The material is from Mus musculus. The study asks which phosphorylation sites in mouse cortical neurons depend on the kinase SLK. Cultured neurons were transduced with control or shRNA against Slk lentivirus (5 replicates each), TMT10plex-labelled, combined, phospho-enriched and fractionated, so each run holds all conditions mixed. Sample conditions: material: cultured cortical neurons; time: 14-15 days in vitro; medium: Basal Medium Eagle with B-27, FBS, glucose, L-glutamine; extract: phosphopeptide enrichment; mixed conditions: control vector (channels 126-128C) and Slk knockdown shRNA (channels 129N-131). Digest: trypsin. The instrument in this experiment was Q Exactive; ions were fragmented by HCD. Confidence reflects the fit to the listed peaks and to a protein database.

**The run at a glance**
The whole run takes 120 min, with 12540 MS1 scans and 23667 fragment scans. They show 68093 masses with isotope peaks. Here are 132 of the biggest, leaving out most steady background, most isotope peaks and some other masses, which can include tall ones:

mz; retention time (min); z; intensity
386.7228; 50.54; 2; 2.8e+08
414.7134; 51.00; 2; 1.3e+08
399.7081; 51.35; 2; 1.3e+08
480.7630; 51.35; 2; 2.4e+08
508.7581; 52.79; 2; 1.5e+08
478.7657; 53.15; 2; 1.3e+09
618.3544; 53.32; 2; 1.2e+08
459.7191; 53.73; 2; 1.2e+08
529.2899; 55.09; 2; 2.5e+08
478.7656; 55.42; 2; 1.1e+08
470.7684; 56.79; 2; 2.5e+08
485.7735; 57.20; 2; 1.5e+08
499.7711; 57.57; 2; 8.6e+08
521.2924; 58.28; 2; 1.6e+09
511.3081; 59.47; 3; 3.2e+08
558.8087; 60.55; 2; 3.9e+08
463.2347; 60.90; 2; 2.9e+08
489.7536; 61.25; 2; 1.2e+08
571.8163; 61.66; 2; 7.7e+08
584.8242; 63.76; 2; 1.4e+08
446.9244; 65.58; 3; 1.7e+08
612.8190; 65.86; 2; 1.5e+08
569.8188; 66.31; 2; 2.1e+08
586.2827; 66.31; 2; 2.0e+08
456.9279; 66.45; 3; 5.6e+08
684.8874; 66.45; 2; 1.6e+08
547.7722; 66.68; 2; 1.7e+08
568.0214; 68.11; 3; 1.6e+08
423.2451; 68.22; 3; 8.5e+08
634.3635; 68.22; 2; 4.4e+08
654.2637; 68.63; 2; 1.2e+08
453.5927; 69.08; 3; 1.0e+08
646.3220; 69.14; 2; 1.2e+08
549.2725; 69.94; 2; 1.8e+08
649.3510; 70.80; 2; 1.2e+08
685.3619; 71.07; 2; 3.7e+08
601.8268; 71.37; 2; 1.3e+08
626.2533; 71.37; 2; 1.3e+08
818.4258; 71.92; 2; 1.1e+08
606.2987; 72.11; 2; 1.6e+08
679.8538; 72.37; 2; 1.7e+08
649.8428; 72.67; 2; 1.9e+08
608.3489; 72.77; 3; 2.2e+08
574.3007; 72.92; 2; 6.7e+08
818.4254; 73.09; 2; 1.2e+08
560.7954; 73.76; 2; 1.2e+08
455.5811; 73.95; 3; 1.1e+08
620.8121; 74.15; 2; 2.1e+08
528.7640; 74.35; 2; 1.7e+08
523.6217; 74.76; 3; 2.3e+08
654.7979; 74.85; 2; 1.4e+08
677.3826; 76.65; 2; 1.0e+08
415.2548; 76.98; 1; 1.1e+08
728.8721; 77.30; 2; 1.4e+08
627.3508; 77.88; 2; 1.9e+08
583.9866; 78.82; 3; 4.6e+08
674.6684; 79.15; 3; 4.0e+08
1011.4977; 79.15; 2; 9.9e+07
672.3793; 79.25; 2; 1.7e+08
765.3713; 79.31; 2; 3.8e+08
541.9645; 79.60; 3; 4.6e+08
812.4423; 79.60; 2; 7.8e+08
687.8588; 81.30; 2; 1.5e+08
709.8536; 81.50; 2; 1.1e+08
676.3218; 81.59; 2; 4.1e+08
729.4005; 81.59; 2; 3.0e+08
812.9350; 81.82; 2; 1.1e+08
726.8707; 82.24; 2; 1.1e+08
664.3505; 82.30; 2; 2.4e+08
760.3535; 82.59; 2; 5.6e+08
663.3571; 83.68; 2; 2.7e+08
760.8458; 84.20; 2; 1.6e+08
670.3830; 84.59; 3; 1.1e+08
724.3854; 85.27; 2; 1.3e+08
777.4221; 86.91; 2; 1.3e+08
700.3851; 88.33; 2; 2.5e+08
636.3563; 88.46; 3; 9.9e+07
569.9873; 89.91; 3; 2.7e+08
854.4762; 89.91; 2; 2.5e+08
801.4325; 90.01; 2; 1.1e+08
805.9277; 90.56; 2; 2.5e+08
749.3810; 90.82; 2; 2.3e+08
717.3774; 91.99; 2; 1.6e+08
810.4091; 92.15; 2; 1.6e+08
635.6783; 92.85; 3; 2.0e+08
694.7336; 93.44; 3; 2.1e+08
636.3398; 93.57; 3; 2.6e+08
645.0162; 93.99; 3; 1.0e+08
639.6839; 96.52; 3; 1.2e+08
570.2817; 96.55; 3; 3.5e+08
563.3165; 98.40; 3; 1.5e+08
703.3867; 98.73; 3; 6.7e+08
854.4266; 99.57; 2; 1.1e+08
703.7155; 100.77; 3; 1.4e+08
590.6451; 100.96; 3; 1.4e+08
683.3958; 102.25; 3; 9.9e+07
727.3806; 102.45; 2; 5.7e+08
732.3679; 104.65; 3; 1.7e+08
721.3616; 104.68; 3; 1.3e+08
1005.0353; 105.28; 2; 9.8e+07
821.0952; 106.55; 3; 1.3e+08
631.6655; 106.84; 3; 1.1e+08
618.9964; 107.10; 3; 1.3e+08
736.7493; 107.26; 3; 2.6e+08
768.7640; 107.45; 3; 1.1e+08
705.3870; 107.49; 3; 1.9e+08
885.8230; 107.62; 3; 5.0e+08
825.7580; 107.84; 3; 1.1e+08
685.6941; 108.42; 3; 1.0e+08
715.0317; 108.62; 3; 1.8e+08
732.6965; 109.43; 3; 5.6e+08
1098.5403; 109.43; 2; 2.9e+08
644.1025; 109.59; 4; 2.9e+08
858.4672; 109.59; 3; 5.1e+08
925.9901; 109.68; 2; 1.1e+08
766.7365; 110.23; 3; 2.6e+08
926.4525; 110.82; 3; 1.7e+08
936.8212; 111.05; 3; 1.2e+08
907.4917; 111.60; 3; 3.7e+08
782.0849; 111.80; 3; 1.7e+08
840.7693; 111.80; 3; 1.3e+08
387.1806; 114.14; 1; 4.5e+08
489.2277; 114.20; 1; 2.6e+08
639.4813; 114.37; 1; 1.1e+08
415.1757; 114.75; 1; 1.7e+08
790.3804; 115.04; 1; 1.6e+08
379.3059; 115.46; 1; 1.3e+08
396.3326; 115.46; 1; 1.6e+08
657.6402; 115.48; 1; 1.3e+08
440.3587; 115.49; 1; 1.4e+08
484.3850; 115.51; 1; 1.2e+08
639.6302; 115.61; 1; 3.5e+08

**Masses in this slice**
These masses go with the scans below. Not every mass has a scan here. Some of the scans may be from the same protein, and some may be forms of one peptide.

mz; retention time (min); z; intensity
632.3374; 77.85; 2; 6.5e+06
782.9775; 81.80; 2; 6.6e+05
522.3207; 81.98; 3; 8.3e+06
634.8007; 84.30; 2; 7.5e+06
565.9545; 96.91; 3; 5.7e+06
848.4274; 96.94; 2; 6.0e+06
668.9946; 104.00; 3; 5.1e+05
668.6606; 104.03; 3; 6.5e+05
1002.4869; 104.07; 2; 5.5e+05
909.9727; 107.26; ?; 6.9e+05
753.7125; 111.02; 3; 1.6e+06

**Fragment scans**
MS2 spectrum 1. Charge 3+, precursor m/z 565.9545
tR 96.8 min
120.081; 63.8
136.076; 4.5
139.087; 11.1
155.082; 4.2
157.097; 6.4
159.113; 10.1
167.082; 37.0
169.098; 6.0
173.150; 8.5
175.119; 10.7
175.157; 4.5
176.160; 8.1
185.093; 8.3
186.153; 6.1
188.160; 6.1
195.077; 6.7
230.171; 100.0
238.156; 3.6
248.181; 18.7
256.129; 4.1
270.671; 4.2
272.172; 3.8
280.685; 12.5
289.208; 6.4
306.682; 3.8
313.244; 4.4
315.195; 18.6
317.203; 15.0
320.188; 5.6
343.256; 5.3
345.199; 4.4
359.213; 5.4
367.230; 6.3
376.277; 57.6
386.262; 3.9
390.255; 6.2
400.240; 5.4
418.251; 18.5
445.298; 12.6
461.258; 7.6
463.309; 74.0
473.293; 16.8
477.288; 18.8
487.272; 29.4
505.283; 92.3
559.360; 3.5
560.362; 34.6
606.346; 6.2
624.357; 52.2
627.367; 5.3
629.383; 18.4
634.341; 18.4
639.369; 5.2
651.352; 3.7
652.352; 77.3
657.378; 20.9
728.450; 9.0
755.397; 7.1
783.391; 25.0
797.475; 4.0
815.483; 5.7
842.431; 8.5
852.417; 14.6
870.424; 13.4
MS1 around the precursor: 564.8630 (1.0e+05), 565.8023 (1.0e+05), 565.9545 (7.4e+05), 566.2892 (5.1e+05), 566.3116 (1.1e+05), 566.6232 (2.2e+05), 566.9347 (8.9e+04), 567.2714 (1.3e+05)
ID: [TMT6plex]-STSFMSVS[Phospho]PSK[TMT6plex]
Assignment confidence: very strong, 99%
Peak annotations:
immonium F	120.081
int. PS-CO	157.097
int. PS-H2O	167.082
int. PS	185.093
whole tag	230.171
y3-NH3^2	272.172
y3^2	280.685
a1	289.208
y4-H3PO4^2	315.195
b1	317.203
y1	376.277
a2	390.255
b2-H2O	400.240
b2	418.251
y2-H2O	445.298
y2	463.309
a3	477.288
b3-H2O	487.272
b3	505.283
y3	560.362
a4	624.357
y4-H3PO4	629.383
b4-H2O	634.341
b4	652.352
y5-H3PO4	728.450
a5	755.397
b5	783.391
y6-H3PO4	815.483
a6	842.431
b6-H2O	852.417
b6	870.424

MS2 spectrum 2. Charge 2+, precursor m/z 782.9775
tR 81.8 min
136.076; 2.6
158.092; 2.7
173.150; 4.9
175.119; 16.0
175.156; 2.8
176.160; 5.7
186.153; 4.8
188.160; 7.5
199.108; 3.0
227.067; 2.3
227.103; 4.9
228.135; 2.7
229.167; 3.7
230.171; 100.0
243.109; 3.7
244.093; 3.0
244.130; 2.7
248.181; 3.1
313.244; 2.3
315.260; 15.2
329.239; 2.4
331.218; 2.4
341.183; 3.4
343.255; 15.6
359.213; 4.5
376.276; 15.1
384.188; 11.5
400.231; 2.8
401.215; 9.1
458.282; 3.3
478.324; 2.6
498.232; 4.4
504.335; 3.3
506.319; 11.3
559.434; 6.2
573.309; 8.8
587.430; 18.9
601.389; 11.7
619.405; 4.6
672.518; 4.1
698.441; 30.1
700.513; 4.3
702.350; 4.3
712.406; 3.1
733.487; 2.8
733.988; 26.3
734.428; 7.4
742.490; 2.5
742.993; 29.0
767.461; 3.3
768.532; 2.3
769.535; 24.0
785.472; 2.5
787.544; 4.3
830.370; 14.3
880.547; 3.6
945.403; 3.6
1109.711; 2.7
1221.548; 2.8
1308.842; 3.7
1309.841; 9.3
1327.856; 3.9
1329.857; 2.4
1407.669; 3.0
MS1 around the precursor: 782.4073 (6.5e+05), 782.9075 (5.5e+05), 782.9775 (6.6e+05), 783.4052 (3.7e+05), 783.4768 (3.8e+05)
ID: [TMT6plex]-K[TMT6plex]LS[Phospho]PPQK[TMT6plex]
Assignment confidence: very strong, 99%
Peak annotations:
whole tag	230.171
y1	376.276
y2	504.335
a1	559.434
b1	587.430
y3	601.389
a2	672.518
y4	698.441
b2	700.513
prec-H3PO4^2	733.988
y5-H3PO4	767.461
b3-H3PO4	769.535
y6-H3PO4	880.547

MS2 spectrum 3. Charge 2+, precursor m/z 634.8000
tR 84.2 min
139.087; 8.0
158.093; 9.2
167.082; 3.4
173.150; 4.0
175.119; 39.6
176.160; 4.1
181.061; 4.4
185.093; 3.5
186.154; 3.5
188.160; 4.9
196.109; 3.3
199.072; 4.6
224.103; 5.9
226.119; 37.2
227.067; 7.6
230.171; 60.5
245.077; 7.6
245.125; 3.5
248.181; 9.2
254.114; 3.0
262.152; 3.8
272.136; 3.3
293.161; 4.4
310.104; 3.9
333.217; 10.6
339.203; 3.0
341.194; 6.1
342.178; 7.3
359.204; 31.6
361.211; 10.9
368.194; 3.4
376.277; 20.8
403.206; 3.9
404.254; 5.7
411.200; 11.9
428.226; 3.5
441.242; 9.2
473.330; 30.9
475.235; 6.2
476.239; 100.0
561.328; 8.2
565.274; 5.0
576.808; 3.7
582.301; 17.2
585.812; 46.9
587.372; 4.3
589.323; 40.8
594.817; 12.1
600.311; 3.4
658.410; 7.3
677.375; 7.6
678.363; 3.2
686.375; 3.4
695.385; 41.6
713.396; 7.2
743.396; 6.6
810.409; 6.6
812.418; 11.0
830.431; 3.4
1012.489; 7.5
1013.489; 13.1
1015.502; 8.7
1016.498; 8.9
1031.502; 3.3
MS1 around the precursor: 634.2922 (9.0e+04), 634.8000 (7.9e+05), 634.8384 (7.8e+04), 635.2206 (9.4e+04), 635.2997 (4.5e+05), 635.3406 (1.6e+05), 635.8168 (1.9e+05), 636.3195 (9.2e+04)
ID: [TMT6plex]-MDLPGS[Phospho]PSR
Assignment confidence: very strong, 99%
Peak annotations:
y1-NH3	158.093
int. PS-H2O	167.082
y1	175.119
int. PS	185.093
whole tag	230.171
y2-NH3	245.125
y2	262.152
a1	333.217
y3-H2O	341.194
y3-NH3	342.178
y3	359.204
b1	361.211
y4-H3PO4	428.226
b2	476.239
a3	561.328
y6-H3PO4	582.301
prec-H3PO4^2	585.812
b3	589.323
b4	686.375
y7-H3PO4	695.385
b5	743.396
y8-H3PO4	810.409
b6-H3PO4	812.418

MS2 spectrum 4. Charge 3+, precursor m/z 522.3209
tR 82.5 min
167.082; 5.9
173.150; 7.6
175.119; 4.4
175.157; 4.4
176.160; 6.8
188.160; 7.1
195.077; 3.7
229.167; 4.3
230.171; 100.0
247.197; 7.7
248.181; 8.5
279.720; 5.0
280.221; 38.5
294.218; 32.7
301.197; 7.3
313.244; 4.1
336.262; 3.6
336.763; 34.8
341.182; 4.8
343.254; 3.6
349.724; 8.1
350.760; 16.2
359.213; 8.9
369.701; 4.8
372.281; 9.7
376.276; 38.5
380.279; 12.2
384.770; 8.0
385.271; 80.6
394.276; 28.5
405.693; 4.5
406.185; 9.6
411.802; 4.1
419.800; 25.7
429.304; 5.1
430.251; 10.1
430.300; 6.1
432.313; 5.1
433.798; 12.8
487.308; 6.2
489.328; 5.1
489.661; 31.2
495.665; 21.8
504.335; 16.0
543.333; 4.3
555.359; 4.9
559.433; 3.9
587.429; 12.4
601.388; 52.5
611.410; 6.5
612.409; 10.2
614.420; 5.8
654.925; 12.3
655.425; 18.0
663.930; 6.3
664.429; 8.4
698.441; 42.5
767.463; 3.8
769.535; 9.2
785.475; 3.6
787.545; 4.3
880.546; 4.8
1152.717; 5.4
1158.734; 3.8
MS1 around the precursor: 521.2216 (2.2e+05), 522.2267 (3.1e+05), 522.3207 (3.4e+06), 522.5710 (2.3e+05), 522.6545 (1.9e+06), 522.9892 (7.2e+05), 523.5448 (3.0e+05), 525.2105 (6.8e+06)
Same neutral mass as scan 2, in a different charge state. The peaks in common include that scan's b1, y1, y2, y3 and y4.
ID: [TMT6plex]-K[TMT6plex]LS[Phospho]PPQK[TMT6plex]
Assignment confidence: very strong, 99%
Peak annotations:
whole tag	230.171
b1^2	294.218
y3^2	301.197
y4^2	349.724
b2^2	350.760
y1	376.276
b3-H3PO4^2	385.271
b4-H3PO4^2	433.798
y2-NH3	487.308
prec-H3PO4^3	489.661
y2	504.335
a1	559.433
b1	587.429
y3	601.388
y4	698.441
y5-H3PO4	767.463
b3-H3PO4	769.535
y6-H3PO4	880.546

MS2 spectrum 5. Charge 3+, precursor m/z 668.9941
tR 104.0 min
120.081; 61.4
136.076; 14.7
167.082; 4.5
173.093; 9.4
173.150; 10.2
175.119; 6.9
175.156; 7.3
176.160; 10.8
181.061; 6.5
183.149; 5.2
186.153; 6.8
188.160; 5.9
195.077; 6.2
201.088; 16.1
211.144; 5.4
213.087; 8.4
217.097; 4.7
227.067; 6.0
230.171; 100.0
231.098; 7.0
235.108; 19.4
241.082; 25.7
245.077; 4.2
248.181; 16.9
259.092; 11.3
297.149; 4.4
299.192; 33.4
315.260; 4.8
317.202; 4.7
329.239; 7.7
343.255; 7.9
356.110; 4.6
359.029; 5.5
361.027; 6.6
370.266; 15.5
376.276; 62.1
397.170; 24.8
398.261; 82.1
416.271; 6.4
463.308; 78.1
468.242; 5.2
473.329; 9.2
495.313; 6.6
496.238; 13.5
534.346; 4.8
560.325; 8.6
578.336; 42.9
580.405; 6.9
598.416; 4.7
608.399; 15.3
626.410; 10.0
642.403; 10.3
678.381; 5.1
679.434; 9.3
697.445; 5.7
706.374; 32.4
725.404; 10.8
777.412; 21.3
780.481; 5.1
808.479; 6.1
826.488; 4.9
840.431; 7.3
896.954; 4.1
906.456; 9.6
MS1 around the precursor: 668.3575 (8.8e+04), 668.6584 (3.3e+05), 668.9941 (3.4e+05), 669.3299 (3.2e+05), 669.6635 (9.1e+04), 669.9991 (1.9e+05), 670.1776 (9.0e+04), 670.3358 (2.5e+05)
ID: [TMT6plex]-S[Phospho]VPLAEEEDFDSK[TMT6plex] with an M+1 precursor
Assignment confidence: very strong, 99%
Peak annotations:
immonium F	120.081
int. AE-CO	173.093
int. PL-CO	183.149
int. AE	201.088
int. PL	211.144
int. ED-H2O	227.067
whole tag	230.171
int. EE-CO	231.098
int. EE-H2O	241.082
int. ED	245.077
int. EE	259.092
y1	376.276
b1	397.170
b2-H3PO4	398.261
y2	463.308
a2	468.242
b3-H3PO4	495.313
b2	496.238
y3-H2O	560.325
y3	578.336
b4-H3PO4	608.399
a4	678.381
b5-H3PO4	679.434
b4	706.374
y4	725.404
b5	777.412
b6-H3PO4	808.479
y5	840.431
b6	906.456

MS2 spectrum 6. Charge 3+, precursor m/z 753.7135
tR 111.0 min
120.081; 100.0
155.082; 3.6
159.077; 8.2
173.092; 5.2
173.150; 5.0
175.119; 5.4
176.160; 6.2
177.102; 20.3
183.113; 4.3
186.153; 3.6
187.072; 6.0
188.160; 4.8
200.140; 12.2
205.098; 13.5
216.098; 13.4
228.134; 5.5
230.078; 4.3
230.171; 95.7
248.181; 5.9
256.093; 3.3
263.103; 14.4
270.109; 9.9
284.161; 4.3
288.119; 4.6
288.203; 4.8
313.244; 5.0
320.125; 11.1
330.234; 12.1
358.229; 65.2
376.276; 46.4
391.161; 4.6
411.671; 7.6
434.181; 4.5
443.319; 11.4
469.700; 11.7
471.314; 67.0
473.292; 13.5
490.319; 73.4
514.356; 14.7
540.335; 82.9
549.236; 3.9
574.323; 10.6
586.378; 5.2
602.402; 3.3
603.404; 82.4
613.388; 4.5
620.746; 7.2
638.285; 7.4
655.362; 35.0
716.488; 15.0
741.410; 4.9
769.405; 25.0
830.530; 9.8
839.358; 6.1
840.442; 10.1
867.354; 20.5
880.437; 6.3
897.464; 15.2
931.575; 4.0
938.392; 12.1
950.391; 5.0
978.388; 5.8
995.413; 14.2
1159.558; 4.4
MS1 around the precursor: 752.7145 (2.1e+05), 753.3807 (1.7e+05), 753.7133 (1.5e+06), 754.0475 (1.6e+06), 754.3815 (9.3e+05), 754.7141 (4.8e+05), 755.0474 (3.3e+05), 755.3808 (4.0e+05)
ID: no peptide assigned

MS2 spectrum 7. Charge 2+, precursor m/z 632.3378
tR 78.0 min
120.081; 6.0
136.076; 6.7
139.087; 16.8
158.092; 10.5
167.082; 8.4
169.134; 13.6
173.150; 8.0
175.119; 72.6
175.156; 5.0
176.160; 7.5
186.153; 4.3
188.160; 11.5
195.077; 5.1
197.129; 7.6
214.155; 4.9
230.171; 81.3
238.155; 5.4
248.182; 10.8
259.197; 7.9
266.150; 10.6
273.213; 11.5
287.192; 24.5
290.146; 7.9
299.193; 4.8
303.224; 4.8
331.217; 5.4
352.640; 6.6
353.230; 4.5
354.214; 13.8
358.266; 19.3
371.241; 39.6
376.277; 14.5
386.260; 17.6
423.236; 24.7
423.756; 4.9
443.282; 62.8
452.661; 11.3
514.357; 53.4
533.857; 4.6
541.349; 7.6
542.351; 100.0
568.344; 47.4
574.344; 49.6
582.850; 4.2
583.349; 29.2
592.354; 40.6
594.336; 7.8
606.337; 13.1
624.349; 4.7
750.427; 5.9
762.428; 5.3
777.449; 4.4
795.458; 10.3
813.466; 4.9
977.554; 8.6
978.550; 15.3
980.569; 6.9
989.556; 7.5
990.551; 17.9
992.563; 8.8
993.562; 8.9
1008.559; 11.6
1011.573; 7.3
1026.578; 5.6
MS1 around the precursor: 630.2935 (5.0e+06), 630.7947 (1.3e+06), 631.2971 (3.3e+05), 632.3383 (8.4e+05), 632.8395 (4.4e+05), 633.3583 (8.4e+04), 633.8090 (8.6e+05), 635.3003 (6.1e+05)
ID: [TMT6plex]-GVGVPSS[Phospho]PVR
Assignment confidence: strong, 90%
Alternative assignments: [TMT6plex]-GVGVPS[Phospho]SPVR [very weak, 10%]
The peaks do not settle the modification site.
Peak annotations under the best match:
y1-NH3	158.092
y1	175.119
whole tag	230.171
a1	259.197
b1	287.192
y3-H2O	353.230
y3-NH3	354.214
a2	358.266
y3	371.241
b2	386.260
b3	443.282
a4	514.357
b4	542.351
prec-H3PO4^2	583.349
y6-H3PO4	624.349
b7-H3PO4	795.458

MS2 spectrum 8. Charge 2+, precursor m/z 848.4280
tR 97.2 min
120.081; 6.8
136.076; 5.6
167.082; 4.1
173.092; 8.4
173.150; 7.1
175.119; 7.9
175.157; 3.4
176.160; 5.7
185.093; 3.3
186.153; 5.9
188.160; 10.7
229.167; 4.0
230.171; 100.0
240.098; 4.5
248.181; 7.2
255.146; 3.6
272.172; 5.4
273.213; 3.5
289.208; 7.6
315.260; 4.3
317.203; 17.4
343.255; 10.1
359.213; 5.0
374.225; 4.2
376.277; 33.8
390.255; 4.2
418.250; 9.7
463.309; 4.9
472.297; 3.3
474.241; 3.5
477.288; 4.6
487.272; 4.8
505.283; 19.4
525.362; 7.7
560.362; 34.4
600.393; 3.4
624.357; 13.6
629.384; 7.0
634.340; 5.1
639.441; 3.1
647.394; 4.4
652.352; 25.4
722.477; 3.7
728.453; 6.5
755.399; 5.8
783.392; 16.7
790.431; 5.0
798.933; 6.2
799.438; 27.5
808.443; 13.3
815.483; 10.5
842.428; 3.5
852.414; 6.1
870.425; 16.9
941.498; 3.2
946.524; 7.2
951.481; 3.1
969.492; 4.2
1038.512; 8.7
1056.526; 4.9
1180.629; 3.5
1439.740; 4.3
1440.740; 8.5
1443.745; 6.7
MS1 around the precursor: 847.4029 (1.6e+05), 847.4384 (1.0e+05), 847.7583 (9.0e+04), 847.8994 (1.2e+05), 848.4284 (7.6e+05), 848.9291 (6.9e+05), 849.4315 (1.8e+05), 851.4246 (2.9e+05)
Same neutral mass as scan 1, at another charge and at about the same time. Recurring here: scan 1's b2, b3, b4, b5, b6, y1, y2 and y3.
ID: [TMT6plex]-STSFMSVS[Phospho]PSK[TMT6plex]
Assignment confidence: very strong, 99%
Peak annotations:
immonium F	120.081
int. PS-H2O	167.082
int. PS	185.093
whole tag	230.171
a1	289.208
b1	317.203
y1	376.277
a2	390.255
b2	418.250
y2	463.309
a3	477.288
b3-H2O	487.272
b3	505.283
y3	560.362
a4	624.357
y4-H3PO4	629.384
b4-H2O	634.340
b4	652.352
y5-H3PO4	728.453
a5	755.399
b5	783.392
prec-H3PO4^2	799.438
y6-H3PO4	815.483
a6	842.428
b6-H2O	852.414
b6	870.425
a7	941.498
y7-H3PO4	946.524
b7-H2O	951.481
b7	969.492
b8-H3PO4	1038.512
y9-H3PO4	1180.629

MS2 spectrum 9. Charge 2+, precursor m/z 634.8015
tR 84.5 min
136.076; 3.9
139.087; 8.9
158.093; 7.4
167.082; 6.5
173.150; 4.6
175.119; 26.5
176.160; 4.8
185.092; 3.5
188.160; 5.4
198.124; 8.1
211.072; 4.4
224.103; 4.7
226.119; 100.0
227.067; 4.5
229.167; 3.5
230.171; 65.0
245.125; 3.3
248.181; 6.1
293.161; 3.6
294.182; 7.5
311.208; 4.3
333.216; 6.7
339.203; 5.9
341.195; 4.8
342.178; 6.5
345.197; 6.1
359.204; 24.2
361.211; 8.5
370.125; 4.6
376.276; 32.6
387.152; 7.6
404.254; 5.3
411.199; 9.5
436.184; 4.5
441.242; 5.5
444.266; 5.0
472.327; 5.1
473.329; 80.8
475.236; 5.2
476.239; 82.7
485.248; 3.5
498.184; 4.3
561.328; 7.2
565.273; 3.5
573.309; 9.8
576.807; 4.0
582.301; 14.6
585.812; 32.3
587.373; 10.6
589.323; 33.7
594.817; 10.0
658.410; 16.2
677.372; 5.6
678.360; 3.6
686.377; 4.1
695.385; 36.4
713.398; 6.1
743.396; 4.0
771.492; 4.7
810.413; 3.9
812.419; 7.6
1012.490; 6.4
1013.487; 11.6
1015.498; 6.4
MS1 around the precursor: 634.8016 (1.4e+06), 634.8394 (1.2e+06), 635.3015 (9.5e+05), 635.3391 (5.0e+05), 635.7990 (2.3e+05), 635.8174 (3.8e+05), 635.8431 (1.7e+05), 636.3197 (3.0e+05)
Same precursor as scan 3 and at about the same time. Recurring here: that scan's b1, b2, b3, b4, b5, y1 and y3.
ID: [TMT6plex]-MDLPGS[Phospho]PSR
Assignment confidence: very strong, 99%
Peak annotations:
y1-NH3	158.093
y1	175.119
whole tag	230.171
y2-NH3	245.125
a1	333.216
y3-H2O	341.195
y3-NH3	342.178
y3	359.204
b1	361.211
b2	476.239
y5-H3PO4	485.248
a3	561.328
y6-H3PO4	582.301
prec-H3PO4^2	585.812
b3	589.323
b4	686.377
y7-H3PO4	695.385
b5	743.396
y8-H3PO4	810.413
b6-H3PO4	812.419

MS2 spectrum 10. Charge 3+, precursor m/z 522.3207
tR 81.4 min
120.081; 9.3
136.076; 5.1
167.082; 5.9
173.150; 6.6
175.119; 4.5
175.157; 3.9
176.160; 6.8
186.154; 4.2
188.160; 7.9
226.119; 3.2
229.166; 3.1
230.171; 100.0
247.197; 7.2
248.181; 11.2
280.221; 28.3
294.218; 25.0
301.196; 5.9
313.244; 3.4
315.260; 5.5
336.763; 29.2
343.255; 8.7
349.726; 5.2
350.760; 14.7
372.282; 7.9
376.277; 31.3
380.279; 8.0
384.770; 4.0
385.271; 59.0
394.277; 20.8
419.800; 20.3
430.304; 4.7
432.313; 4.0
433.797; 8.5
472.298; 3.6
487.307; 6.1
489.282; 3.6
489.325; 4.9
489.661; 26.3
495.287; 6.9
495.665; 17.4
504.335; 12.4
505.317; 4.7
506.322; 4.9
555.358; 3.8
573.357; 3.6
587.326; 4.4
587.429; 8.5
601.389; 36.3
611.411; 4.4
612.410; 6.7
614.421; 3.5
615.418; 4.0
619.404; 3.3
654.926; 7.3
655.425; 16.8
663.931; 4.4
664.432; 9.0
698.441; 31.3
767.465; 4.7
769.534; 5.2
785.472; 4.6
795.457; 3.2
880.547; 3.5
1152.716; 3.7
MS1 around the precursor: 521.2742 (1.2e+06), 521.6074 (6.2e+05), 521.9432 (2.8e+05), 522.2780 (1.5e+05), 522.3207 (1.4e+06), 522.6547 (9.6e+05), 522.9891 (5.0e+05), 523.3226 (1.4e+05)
Same neutral mass as scan 2, in a different charge state and at about the same time. Shared peaks include that scan's b1, y1, y2, y3 and y4.
ID: [TMT6plex]-K[TMT6plex]LS[Phospho]PPQK[TMT6plex]
Assignment confidence: very strong, 99%
Peak annotations:
whole tag	230.171
b1^2	294.218
y3^2	301.196
y4^2	349.726
b2^2	350.760
y1	376.277
b3-H3PO4^2	385.271
b4-H3PO4^2	433.797
y2-NH3	487.307
prec-H3PO4^3	489.661
y2	504.335
b1	587.429
y3	601.389
y4	698.441
y5-H3PO4	767.465
b3-H3PO4	769.534
y6-H3PO4	880.547

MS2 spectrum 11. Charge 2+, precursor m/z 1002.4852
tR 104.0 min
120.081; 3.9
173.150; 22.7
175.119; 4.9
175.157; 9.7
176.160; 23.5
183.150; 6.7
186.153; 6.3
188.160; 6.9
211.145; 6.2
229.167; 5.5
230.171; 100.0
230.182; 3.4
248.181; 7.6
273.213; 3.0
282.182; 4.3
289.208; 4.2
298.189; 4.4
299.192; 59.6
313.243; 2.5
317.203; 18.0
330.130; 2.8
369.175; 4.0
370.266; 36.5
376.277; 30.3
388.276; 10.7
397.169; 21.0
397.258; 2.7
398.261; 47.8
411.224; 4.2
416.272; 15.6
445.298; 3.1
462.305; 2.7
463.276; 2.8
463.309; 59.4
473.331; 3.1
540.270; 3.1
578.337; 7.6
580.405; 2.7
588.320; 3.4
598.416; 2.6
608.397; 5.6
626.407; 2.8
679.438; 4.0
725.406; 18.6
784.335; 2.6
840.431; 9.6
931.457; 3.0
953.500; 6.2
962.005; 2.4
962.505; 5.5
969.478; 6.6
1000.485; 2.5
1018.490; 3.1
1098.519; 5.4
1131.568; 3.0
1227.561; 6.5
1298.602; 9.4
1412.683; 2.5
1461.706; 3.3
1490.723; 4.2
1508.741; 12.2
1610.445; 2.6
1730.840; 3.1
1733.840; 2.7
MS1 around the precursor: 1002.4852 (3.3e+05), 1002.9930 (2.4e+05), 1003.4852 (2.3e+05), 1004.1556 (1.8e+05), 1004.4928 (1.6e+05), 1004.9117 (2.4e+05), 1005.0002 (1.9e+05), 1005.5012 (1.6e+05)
ID: [TMT6plex]-S[Phospho]VPLAEEEDFDSK[TMT6plex]
Assignment confidence: very strong, 99%
Peak annotations:
immonium F	120.081
whole tag	230.171
int. PLA	282.182
int. AEE	330.130
a1	369.175
y1	376.277
b1	397.169
b2-H3PO4	398.261
int. PLAE	411.224
y2-H2O	445.298
y2	463.309
int. PLAEE	540.270
y3	578.337
b4-H3PO4	608.397
b5-H3PO4	679.438
y4	725.406
y5	840.431
prec-H3PO4^2	953.500
y6	969.478
y7	1098.519
y8	1227.561
y9	1298.602
y11-H2O	1490.723
y11	1508.741

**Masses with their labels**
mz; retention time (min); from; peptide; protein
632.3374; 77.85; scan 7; [TMT6plex]-GVGVPSS[Phospho]PVR (site uncertain); Ttbk1
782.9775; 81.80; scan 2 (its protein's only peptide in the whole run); [TMT6plex]-K[TMT6plex]LS[Phospho]PPQK[TMT6plex]; Ppp1r14c (rests on one peptide)
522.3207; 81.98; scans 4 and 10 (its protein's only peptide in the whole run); [TMT6plex]-K[TMT6plex]LS[Phospho]PPQK[TMT6plex]; Ppp1r14c (rests on one peptide)
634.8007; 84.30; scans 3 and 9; [TMT6plex]-MDLPGS[Phospho]PSR; Ttbk1
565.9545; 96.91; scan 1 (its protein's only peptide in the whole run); [TMT6plex]-STSFMSVS[Phospho]PSK[TMT6plex]; Deptor (rests on one peptide)
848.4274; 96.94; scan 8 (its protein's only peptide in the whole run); [TMT6plex]-STSFMSVS[Phospho]PSK[TMT6plex]; Deptor (rests on one peptide)
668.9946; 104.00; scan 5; [TMT6plex]-S[Phospho]VPLAEEEDFDSK[TMT6plex] with an M+1 precursor; Ttbk1
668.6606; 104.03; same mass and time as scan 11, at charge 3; [TMT6plex]-S[Phospho]VPLAEEEDFDSK[TMT6plex]; Ttbk1
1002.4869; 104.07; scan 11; [TMT6plex]-S[Phospho]VPLAEEEDFDSK[TMT6plex]; Ttbk1
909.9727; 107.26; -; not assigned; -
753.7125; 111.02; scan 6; not assigned; -

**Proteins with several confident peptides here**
- Scans 3, 5, 7, 9 and 11: 3 peptides of Tau-tubulin kinase 1 (Ttbk1, Q6PCN3). These scans cover residues 427-436, 479-487 and 530-542 of its 1308 residues.